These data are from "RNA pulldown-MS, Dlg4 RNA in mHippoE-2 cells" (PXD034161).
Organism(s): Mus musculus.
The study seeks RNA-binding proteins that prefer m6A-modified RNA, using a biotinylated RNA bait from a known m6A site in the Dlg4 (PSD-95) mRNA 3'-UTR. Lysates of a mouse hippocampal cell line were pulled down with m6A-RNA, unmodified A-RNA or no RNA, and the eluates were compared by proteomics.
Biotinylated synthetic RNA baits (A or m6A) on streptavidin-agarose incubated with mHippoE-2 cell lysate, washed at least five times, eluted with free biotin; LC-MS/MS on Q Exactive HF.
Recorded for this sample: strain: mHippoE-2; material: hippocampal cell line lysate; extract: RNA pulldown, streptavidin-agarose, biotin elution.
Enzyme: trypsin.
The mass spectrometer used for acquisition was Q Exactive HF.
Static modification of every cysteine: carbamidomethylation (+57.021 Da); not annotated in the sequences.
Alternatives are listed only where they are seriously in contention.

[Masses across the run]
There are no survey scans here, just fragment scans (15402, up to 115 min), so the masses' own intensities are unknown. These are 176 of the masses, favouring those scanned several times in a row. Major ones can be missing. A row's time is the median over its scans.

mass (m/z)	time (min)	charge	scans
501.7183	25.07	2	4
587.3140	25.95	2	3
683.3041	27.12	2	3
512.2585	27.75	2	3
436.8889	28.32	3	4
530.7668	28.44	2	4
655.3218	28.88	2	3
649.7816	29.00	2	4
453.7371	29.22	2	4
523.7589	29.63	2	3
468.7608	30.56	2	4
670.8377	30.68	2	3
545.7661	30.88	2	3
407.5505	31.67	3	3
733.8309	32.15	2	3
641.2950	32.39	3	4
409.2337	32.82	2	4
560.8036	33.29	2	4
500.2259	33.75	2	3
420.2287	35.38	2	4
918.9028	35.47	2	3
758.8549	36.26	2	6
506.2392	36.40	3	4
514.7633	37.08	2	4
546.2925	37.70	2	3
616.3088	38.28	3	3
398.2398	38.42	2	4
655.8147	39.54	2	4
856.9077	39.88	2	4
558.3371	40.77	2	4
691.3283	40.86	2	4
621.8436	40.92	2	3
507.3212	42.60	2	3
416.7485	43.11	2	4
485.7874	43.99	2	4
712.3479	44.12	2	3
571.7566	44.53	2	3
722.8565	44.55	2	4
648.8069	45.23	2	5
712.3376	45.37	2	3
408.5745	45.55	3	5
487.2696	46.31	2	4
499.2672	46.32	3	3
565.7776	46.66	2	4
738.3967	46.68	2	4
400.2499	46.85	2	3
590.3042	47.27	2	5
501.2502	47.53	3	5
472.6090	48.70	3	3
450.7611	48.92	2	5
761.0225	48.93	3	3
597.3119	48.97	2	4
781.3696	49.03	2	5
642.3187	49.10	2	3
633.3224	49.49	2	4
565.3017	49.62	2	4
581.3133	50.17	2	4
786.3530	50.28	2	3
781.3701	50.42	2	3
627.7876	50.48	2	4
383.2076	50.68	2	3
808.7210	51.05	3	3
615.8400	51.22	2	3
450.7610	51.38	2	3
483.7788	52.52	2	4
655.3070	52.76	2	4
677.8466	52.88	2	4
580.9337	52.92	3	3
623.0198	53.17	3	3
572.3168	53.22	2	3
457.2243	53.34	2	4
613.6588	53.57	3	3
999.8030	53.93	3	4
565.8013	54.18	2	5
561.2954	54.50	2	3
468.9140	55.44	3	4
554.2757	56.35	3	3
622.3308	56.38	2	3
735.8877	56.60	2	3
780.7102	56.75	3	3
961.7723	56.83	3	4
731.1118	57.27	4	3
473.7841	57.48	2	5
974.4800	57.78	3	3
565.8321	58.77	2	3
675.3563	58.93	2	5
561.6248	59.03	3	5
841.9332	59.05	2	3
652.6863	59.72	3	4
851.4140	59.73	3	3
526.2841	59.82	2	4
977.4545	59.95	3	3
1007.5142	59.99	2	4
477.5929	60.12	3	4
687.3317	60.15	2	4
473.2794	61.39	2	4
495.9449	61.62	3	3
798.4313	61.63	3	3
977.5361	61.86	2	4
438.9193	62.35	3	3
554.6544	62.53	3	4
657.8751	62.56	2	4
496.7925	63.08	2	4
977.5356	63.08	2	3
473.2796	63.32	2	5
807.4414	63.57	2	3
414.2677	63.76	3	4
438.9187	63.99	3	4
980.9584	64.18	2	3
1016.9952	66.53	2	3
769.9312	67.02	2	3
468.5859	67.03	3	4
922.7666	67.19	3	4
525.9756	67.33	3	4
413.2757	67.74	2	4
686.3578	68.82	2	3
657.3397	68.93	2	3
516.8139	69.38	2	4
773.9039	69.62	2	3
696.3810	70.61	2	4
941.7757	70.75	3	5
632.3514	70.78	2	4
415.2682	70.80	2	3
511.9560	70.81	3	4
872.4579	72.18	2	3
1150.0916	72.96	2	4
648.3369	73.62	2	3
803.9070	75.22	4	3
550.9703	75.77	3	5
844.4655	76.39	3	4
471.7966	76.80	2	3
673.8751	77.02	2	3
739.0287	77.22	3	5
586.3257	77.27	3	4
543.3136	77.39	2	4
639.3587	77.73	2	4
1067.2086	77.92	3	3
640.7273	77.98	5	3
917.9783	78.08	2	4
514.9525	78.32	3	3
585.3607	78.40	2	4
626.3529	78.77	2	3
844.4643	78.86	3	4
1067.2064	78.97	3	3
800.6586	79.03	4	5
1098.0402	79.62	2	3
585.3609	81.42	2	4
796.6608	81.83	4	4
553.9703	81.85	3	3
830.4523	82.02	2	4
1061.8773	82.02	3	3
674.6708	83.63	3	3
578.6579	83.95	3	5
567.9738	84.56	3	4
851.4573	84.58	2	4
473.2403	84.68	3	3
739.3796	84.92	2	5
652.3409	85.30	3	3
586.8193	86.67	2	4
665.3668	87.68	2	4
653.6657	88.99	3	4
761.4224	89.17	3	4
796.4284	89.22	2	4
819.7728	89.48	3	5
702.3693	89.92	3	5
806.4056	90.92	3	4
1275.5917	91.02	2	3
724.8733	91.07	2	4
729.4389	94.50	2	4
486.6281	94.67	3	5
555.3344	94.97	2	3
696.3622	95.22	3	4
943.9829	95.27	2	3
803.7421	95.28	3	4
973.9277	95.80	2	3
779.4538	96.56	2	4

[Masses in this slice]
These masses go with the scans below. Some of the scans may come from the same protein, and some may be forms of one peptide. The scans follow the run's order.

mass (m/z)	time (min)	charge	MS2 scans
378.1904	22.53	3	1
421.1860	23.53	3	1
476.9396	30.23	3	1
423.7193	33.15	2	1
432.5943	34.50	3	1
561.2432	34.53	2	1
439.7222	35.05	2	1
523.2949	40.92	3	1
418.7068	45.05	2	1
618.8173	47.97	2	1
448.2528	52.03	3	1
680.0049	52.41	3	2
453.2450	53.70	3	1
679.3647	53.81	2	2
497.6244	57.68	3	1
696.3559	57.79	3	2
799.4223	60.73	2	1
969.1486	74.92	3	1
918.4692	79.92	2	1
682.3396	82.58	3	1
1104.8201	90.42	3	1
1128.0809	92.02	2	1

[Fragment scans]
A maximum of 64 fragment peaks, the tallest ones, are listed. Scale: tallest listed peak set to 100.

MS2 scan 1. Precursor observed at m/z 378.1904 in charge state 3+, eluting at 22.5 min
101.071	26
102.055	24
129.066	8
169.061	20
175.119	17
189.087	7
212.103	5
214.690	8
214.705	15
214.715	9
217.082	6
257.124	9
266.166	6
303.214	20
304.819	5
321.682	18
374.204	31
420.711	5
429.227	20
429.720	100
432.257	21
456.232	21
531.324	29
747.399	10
Fragment ions: y1+ +R 175.119 | y2+ +K 303.214 | y3+ +E 432.257 | y4+ +V 531.324 | y4++ 266.166 | y6+ +SE 747.399 | y6++ 374.204 | y5-H2O++ 321.682 | y7-H2O++ 429.227 | y7-NH3++ 429.720 | b2-H2O+ 169.061 | a1+ 102.055 | int GA 129.066 | int SE-CO 189.087 | int SE 217.082 | int GAQ 257.124 | imm. Q 101.071
Suggested sequence: EGAQSEVEKR, confident

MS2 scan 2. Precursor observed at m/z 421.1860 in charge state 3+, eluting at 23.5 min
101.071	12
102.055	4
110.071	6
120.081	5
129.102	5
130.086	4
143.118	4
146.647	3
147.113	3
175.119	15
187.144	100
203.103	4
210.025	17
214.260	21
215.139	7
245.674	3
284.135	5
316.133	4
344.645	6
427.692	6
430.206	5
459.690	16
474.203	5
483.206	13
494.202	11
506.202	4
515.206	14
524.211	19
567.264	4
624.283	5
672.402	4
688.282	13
Fragment ions: y1+ +R 175.119 | y4+ +GM[Oxidation]D 494.202 | y5++ +H 316.133 | y6+ +G 688.282 | y6++ 344.645 | y8++ +TE 459.690 | y9++ +E 524.211 | b2+ +TL 215.139 | y4-CH4SO+ 430.206 | y5-CH4SO+ 567.264 | y5-CH4SO++ 284.135 | y6-CH4SO+ 624.283 | y8-CH4SO++ 427.692 | y9-H2O++ 515.206 | a2+ 187.144 | imm. E 102.055 | imm. H 110.071
Suggested sequence: TLETEGHGM[Oxidation]DR, confident

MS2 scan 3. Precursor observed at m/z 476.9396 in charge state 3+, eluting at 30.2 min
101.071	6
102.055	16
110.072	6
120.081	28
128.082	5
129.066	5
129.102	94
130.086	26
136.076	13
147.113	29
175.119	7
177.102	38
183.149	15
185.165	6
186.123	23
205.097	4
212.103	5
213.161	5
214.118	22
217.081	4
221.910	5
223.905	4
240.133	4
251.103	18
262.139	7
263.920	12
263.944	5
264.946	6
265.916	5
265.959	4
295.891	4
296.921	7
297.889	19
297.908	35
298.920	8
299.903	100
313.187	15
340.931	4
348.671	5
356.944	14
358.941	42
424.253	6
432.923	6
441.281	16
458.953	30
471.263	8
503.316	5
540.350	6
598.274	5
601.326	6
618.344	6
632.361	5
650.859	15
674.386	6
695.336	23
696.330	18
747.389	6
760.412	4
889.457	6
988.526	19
Fragment ions: y1+ +K 147.113 | y2+ +D 262.139 | y4+ +KI 503.316 | y5+ +E 632.361 | y6+ +Q 760.412 | y7+ +E 889.457 | y8+ +V 988.526 | y10++ +NV 601.326 | y11++ +V 650.859 | b4+ 441.281 | b5+ +V 540.350 | y1-H2O+ 129.102 | y1-NH3+ 130.086 | b4-NH3+ 424.253 | precursor-NH3+++ 471.263 | imm. Q 101.071 | imm. E 102.055
Suggested sequence: KVNVVEQEKIDK, confident

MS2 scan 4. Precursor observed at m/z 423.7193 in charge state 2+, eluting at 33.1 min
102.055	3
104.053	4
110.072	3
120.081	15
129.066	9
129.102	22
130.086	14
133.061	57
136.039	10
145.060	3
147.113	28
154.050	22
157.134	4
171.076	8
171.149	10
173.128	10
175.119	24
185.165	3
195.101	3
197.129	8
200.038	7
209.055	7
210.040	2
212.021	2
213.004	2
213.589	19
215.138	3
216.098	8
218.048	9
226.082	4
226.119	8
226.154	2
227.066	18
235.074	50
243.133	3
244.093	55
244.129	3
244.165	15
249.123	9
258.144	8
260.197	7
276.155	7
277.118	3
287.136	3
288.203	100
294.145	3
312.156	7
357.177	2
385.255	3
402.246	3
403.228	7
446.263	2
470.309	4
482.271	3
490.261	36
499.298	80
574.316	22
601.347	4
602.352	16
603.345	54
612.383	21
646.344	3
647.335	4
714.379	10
Fragment ions: y1+ +R 175.119 | y2+ +I 288.203 | y3+ +D 403.228 | y4+ +S 490.261 | y5+ +I 603.345 | b2+ +DQ 244.093 | b3+ +I 357.177 | y6-NH3+ 714.379 | b2-H2O+ 226.082 | b2-NH3+ 227.066 | a2+ 216.098
Suggested sequence: DQISDIR, confident

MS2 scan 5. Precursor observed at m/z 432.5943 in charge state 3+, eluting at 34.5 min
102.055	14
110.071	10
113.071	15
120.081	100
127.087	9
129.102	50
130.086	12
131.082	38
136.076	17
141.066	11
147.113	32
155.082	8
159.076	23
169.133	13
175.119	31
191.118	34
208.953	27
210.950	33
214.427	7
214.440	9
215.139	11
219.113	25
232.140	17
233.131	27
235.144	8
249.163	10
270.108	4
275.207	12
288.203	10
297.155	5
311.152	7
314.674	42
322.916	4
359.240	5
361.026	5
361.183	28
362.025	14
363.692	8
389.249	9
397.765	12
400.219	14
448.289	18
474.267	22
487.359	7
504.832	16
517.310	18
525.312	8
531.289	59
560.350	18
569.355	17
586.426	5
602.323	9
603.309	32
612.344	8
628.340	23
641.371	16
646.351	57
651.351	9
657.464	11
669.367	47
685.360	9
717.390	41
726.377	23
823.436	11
Fragment ions: y1+ +K 147.113 | y2+ +K 275.207 | y4+ +VI 487.359 | y5+ +V 586.426 | y6+ +A 657.464 | y7++ +H 397.765 | y8++ +T 448.289 | y9++ +I 504.832 | y10++ +E 569.355 | b2+ +GT 159.076 | y1-H2O+ 129.102 | y1-NH3+ 130.086 | y7-NH3++ 389.249 | y10-H2O++ 560.350 | b2-H2O+ 141.066 | b3-H2O+ 270.108 | b6-H2O++ 311.152 | a2+ 131.082 | imm. E 102.055 | imm. H 110.071
Suggested sequence: GTEITHAVVIKK, confident
Looks chimeric with: SARPLSGPGIEGR/3 at m/z 432.91, with y1+ 175.119 | y2+ 232.140 | y3+ 361.183 | y4+ 474.267 | b5+ 525.312 | y5+ 531.289 | b6+ 612.344 | y6+ 628.340 | b7+ 669.367 | y7+ 685.360 | b9+ 823.436

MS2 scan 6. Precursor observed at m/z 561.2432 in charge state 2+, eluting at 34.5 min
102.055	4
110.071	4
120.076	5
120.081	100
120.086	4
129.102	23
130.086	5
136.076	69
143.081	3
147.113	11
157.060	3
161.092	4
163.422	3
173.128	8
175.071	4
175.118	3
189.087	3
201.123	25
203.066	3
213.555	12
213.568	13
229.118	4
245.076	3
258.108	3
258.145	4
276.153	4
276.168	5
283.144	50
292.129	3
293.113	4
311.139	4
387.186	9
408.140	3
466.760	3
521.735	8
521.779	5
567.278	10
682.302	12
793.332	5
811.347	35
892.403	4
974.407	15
Fragment ions: y1+ +K 147.113 | y2+ +E 276.153 | y4+ +YQ 567.278 | y5+ +D 682.302 | y6+ +E 811.347 | y7+ +Y 974.407 | b2+ +FY 311.139 | y1-H2O+ 129.102 | y1-NH3+ 130.086 | y2-H2O+ 258.145 | y3-NH3+ 387.186 | y6-H2O+ 793.332 | a2+ 283.144 | int ED 245.076 | int QE 258.108 | int YQ 292.129 | int YE 293.113 | int YED 408.140 | imm. E 102.055 | imm. F 120.081 | imm. Y 136.076
Suggested sequence: FYEDYQEK, confident

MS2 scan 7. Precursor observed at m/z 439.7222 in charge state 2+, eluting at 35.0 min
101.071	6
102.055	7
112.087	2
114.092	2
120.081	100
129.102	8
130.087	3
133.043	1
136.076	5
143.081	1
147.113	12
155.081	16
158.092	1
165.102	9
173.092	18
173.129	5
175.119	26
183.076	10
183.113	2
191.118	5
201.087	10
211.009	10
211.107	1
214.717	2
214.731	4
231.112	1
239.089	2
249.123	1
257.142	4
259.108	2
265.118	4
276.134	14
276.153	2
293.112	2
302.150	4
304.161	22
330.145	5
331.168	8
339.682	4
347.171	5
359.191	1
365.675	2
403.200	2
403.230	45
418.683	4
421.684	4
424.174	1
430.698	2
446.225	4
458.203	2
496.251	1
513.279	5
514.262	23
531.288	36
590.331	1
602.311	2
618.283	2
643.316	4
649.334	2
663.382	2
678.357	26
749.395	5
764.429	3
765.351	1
Fragment ions: y1+ +R 175.119 | y2+ +E 304.161 | y3+ +V 403.230 | y4+ +Q 531.288 | y5+ +F 678.357 | y5++ 339.682 | y6+ +A 749.395 | b2+ +EA 201.087 | y1-NH3+ 158.092 | y4-H2O+ 513.279 | y4-NH3+ 514.262 | y4-H2O++ 257.142 | y5-NH3++ 331.168 | b2-H2O+ 183.076 | b3-H2O+ 330.145 | b4-H2O+ 458.203 | a1+ 102.055 | a2+ 173.092 | int FQ 276.134 | int AFQ 347.171 | imm. Q 101.071 | imm. R-NH3 112.087 | imm. F 120.081
Suggested sequence: EAFQVER, confident

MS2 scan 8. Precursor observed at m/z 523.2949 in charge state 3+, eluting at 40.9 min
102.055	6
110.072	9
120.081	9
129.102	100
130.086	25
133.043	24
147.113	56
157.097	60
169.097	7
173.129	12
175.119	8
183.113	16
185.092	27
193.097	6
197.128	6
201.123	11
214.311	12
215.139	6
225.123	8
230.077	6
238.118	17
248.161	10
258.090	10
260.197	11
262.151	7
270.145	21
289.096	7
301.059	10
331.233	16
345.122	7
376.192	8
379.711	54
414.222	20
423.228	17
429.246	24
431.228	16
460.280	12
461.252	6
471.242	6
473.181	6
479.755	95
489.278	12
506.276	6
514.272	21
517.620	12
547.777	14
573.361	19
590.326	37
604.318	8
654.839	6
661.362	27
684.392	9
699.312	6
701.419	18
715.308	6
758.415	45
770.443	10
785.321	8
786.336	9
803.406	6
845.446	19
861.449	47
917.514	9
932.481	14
Fragment ions: y1+ +K 147.113 | y2+ +T 248.161 | y9++ 506.276 | b10++ 547.777 | b11++ +I 604.318 | y1-H2O+ 129.102 | y1-NH3+ 130.086 | y11-H2O++ 590.326 | y12-H2O++ 654.839 | precursor-NH3+++ 517.620 | imm. E 102.055 | imm. H 110.072
Suggested sequence: KLESVAAEHEILTK, probable

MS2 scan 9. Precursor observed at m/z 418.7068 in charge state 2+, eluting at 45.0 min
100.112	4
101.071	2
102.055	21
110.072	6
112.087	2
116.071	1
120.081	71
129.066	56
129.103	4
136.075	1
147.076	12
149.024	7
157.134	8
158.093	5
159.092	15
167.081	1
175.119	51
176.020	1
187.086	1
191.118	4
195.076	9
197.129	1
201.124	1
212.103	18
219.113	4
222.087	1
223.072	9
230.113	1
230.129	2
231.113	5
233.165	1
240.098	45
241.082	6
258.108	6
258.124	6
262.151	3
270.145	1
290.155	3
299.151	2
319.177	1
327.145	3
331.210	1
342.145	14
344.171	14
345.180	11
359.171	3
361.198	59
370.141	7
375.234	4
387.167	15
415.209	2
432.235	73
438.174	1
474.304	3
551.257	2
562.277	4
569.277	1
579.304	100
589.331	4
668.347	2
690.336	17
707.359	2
Fragment ions: none
Suggested sequence: not identified

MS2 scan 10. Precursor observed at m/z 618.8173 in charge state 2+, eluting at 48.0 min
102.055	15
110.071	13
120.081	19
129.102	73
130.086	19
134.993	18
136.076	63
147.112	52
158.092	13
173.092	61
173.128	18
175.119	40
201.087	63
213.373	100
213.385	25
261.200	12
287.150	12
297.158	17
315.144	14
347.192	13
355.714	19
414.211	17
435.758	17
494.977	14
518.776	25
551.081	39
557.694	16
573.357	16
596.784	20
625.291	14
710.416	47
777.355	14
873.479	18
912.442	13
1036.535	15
Fragment ions: y1+ +K 147.112 | y3+ +AE 347.192 | y5+ +LL 573.357 | y6+ +H 710.416 | y6++ 355.714 | y7+ +Y 873.479 | y8+ +Y 1036.535 | y8++ 518.776 | b2+ +AE 201.087 | b6+ 777.355 | y1-H2O+ 129.102 | y1-NH3+ 130.086 | a2+ 173.092 | int YHL 414.211 | imm. E 102.055 | imm. H 110.071 | imm. Y 136.076
Suggested sequence: AEYYHLLAEK, confident

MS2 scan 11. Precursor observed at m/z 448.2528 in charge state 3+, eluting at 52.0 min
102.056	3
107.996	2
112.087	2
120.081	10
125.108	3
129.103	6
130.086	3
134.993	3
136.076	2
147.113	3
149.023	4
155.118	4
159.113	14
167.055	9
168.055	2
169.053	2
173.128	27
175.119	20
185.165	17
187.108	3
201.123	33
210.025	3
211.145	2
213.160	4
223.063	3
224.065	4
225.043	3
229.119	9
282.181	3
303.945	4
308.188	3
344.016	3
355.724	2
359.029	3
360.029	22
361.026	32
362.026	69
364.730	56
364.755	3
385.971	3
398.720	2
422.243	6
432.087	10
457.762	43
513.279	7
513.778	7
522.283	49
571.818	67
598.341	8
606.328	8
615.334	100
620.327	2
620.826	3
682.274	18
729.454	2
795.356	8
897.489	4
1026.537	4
Fragment ions: y1+ +R 175.119 | y5++ 308.188 | y6++ +I 364.730 | y7++ +D 422.243 | y8++ +A 457.762 | y9++ +E 522.283 | y10++ +V 571.818 | y11++ +S 615.334 | b2+ +LS 201.123 | y5-NH3+ 598.341 | y8-NH3+ 897.489 | y9-NH3+ 1026.537 | y9-H2O++ 513.279 | y11-H2O++ 606.328 | b3-H2O+ 282.181 | a2+ 173.128 | int SV-CO 159.113 | int SV 187.108 | int VE 229.119 | imm. E 102.056 | imm. R-NH3 112.087 | y9-H2O++ isotope 513.778
Suggested sequence: LSVEADINGLRR, confident

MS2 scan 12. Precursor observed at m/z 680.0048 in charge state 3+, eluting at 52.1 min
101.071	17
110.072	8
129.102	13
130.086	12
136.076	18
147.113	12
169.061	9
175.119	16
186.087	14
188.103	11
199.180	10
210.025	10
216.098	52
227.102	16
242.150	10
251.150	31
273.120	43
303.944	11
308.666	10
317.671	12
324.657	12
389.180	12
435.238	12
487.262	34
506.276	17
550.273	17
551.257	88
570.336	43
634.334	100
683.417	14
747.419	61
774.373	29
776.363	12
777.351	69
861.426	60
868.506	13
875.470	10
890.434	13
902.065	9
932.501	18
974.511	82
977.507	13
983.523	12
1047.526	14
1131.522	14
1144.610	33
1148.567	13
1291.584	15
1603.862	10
Fragment ions: y1+ +R 175.119 | y3+ +M[Oxidation]L 435.238 | y4+ +A 506.276 | y5+ +Q 634.334 | y5++ 317.671 | y6+ +I 747.419 | y7+ +Q 875.470 | y8+ +G 932.501 | y9+ +D 1047.526 | y10+ +T 1148.567 | b2+ +IH 251.150 | b5+ +N[Deamidated]AN 551.257 | b6++ +P 324.657 | b7+ +E 777.351 | b7++ 389.180 | b8+ +L 890.434 | b12+ 1291.584 | y5-CH4SO+ 570.336 | y6-CH4SO+ 683.417 | y9-CH4SO+ 983.523 | int AN 186.087 | int PE 227.102 | int QI 242.150 | imm. Q 101.071 | imm. H 110.072
Suggested sequence: IHN[Deamidated]ANPELTDGQIQAM[Oxidation]LR, possible; or IHNAN[Deamidated]PELTDGQIQAM[Oxidation]LR, possible

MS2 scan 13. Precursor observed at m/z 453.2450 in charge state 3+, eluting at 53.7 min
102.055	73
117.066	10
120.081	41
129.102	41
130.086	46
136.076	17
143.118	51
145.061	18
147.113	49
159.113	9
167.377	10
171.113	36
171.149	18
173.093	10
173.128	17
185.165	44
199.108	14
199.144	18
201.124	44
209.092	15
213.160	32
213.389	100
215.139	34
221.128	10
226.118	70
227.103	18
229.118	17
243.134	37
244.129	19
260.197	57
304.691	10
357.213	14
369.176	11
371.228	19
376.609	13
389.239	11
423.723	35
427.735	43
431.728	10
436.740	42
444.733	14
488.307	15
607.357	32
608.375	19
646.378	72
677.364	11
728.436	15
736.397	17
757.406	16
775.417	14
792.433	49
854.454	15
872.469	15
Fragment ions: y1+ +K 147.113 | y2+ +I 260.197 | y3+ +E 389.239 | y4+ +V 488.307 | y6+ +GT 646.378 | y7+ +E 775.417 | y8+ +P 872.469 | y8++ 436.740 | b2+ +GS 145.061 | b3+ +V 244.129 | b4+ +L 357.213 | y1-H2O+ 129.102 | y1-NH3+ 130.086 | y3-H2O+ 371.228 | y7-H2O+ 757.406 | y8-H2O+ 854.454 | y8-H2O++ 427.735 | b3-H2O+ 226.118 | a2+ 117.066 | imm. E 102.055
Suggested sequence: GSVLEPEGTVEIK, confident

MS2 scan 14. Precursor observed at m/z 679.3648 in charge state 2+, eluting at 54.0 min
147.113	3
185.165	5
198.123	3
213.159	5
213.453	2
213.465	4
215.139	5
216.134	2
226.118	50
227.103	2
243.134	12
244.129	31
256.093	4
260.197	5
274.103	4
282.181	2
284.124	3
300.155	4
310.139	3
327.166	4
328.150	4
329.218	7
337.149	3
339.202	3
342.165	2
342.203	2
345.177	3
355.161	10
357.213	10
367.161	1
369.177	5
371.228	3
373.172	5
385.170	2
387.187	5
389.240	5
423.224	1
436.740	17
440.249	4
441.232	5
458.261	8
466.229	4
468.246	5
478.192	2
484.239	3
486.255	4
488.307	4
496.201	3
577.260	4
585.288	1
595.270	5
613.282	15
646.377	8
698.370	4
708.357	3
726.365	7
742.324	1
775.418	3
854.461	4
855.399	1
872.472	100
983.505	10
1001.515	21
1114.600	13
The same neutral mass as scan 13, in a different charge state and at about the same time. Shared peaks include that scan's y1+, y2+, y3+, y4+, y6+, y7+, y8+ and y8++.
Fragment ions: y1+ +K 147.113 | y2+ +I 260.197 | y3+ +E 389.240 | y4+ +V 488.307 | y6+ +GT 646.377 | y7+ +E 775.418 | y8+ +P 872.472 | y8++ 436.740 | y9+ +E 1001.515 | y10+ +L 1114.600 | b3+ +GSV 244.129 | b4+ +L 357.213 | b5+ +E 486.255 | y3-H2O+ 371.228 | y8-H2O+ 854.461 | y9-H2O+ 983.505 | b3-H2O+ 226.118 | b4-H2O+ 339.202 | b5-H2O+ 468.246 | a3+ 216.134 | a4+ 329.218 | a5+ 458.261 | int VL-CO 185.165 | int VL 213.159 | int LE-CO 215.139 | int EP 227.103 | int LE 243.134 | int PEG 284.124 | int VLE 342.203 | int PEGT 385.170 | int EGTV 387.187 | int PEGTV 484.239 | int PEGTVE 613.282
Suggested sequence: GSVLEPEGTVEIK, confident

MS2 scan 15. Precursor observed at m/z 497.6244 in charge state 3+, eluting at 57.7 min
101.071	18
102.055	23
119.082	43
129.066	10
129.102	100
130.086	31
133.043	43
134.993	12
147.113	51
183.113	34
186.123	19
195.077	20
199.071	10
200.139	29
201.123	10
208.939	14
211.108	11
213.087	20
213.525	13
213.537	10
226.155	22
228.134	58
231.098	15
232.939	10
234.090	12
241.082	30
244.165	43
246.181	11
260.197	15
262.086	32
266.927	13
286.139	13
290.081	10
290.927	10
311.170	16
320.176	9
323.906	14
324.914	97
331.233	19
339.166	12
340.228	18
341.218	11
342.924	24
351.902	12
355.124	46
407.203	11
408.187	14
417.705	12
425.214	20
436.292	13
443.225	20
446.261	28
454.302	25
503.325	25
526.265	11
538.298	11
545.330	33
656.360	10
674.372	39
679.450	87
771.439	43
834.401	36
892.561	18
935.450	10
Fragment ions: y1+ +K 147.113 | y2+ +P 244.165 | y4+ +PL 454.302 | y6+ +PK 679.450 | y6++ 340.228 | y8+ +NV 892.561 | y9++ +L 503.325 | y1-H2O+ 129.102 | y1-NH3+ 130.086 | y2-H2O+ 226.155 | y4-H2O+ 436.292 | b2-H2O+ 241.082 | b3-H2O+ 355.124 | a1+ 102.055 | a2+ 231.098 | int NVP 311.170 | int NLL 341.218
Suggested sequence: EENLLNVPKPLPK, confident
Looks chimeric with: QVQSLTCEVDALK/3 at m/z 497.59, with b2+ 228.134 | y2+ 260.197 | y3+ 331.233 | b4+ 443.225 | y4+ 446.261 | y5+ 545.330 | y6+ 674.372 | y7+ 834.401 | y8+ 935.450

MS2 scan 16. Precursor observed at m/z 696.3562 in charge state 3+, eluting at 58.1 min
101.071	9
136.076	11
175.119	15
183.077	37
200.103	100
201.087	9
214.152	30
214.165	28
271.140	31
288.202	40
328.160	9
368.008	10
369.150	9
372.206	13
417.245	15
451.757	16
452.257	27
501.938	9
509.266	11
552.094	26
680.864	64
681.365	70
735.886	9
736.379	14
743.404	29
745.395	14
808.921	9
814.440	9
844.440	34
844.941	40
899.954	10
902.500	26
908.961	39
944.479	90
Fragment ions: none
Suggested sequence: no confident match

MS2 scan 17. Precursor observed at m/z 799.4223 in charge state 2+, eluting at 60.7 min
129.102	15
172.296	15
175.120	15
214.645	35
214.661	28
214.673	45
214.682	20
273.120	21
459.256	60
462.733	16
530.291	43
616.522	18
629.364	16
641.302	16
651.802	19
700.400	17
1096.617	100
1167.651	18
Fragment ions: y5+ 459.256 | y6+ +A 530.291 | y7+ +V 629.364 | y8+ +A 700.400 | y11+ +PLW 1096.617 | y12+ +A 1167.651 | y1-H2O+ 129.102 | int SGQ 273.120
Suggested sequence: SASGQAPLWAVAPSAGK, probable

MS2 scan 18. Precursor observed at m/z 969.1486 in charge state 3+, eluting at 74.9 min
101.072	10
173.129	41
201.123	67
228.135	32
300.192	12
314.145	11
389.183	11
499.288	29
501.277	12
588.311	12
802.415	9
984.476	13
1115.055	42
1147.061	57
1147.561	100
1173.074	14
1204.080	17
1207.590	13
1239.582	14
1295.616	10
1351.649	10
Fragment ions: y4+ 501.277 | y5+ +S 588.311 | y11+ 1351.649 | y17++ 984.476 | y20++ +PEV 1147.061 | y21++ +N 1204.080 | b2+ +SL 201.123 | b3+ +V 300.192 | b5+ +QA 499.288 | y20-CH4SO++ 1115.055 | a2+ 173.129 | int VQ 228.135 | int QAN 314.145 | imm. Q 101.072 | y20++ isotope 1147.561
Suggested sequence: SLVQANPEVAMDSIVHM[Oxidation]TQHISPTQR, probable; or SLVQANPEVAM[Oxidation]DSIVHMTQHISPTQR, unlikely

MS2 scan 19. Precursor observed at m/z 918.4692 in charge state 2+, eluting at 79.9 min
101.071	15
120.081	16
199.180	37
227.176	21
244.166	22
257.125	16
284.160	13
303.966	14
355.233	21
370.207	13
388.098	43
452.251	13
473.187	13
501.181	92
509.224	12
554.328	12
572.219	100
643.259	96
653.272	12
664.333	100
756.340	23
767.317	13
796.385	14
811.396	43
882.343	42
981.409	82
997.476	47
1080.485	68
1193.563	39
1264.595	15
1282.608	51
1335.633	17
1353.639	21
Fragment ions: none
Suggested sequence: none found

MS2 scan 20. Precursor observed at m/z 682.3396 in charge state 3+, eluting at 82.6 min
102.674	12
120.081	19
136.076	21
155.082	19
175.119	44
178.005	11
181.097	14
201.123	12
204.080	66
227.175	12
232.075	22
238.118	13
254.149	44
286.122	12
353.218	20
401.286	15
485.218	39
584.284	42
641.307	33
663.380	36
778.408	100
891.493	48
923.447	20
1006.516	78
Fragment ions: y1+ +R 175.119 | y3+ +II 401.286 | y5+ +FD 663.380 | y6+ +D 778.408 | y7+ +I 891.493 | y8+ +D 1006.516 | b2+ +CA 232.075 | b5+ +PGV 485.218 | b6+ +V 584.284 | b7+ +G 641.307 | a2+ 204.080 | int PG 155.082 | int II 227.175 | int PGV 254.149 | int PGVV 353.218 | imm. F 120.081
Suggested sequence: CAPGVVGPTEADIDFDIIR, confident

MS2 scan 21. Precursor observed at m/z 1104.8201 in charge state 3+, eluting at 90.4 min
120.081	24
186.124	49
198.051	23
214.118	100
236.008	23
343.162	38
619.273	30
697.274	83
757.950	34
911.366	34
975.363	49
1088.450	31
Fragment ions: y5+ 697.274 | y7+ +DY 975.363 | y8+ +L 1088.450 | b2+ +NV 214.118 | b3+ +E 343.162 | b5+ +FE 619.273 | y7-CH4SO+ 911.366 | a2+ 186.124 | imm. F 120.081
Suggested sequence: NVEFEPTYEEFPALENDSLLDYSCM[Oxidation]QR, possible

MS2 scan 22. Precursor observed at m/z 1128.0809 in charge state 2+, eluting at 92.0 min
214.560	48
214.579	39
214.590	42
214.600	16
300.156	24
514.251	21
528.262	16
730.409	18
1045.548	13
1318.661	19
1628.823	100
Fragment ions: y7+ 730.409 | y10+ +SDI 1045.548 | y12+ +SW 1318.661 | y15+ +PNV 1628.823 | b3+ +EVA 300.156 | b5+ +ID 528.262
Suggested sequence: EVAIDVPNVSWSDIGGLENIK, probable

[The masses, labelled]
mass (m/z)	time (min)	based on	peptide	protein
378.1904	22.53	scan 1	EGAQSEVEKR	Afg2a
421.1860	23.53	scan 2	TLETEGHGM[Oxidation]DR	Sipa1l1
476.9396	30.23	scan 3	KVNVVEQEKIDK	Eno1
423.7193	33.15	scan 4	DQISDIR	Cip2a
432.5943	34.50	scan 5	GTEITHAVVIKK	Eif3c
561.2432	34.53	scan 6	FYEDYQEK	Afg2a
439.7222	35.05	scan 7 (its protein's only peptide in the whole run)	EAFQVER	Mprip (rests on one peptide)
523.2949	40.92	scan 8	KLESVAAEHEILTK	Cip2a
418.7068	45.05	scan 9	unassigned	-
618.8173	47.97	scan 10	AEYYHLLAEK	Ep300
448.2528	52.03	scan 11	LSVEADINGLRR	KRT17 of Homo sapiens (or a close relative), a contaminant
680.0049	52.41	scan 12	IHN[Deamidated]ANPELTDGQIQAM[Oxidation]LR (site uncertain)	Acaca
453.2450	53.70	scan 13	GSVLEPEGTVEIK	Acaca
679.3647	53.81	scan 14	GSVLEPEGTVEIK	Acaca
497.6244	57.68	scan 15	EENLLNVPKPLPK	Crtc3
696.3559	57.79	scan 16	unassigned	-
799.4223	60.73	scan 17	SASGQAPLWAVAPSAGK	Pcnt
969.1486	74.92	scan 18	SLVQANPEVAMDSIVHM[Oxidation]TQHISPTQR (site uncertain)	Acaca
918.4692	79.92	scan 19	unassigned	-
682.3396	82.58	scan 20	CAPGVVGPTEADIDFDIIR	Flna
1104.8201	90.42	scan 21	NVEFEPTYEEFPALENDSLLDYSCM[Oxidation]QR (uncertain)	Atp6v0a2, if the peptide is right
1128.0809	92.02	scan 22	EVAIDVPNVSWSDIGGLENIK	Afg2a

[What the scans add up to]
- Scans 1, 6 and 22: 3 peptides of ATPase family gene 2 protein homolog A (Afg2a, Q3UMC0). These scans cover residues 463-472, 616-636 and 880-887 of its 893 residues.
- Scans 4 and 8: 2 peptides of Protein CIP2A (Cip2a, Q8BWY9). These scans cover residues 614-620 and 718-731 of its 907 residues.
- Scans 12, 13, 14 and 18: 3 peptides of Acetyl-CoA carboxylase 1 (Acaca, Q5SWU9). These scans cover residues 2114-2126, 2231-2248 and 2305-2330 of its 2345 residues.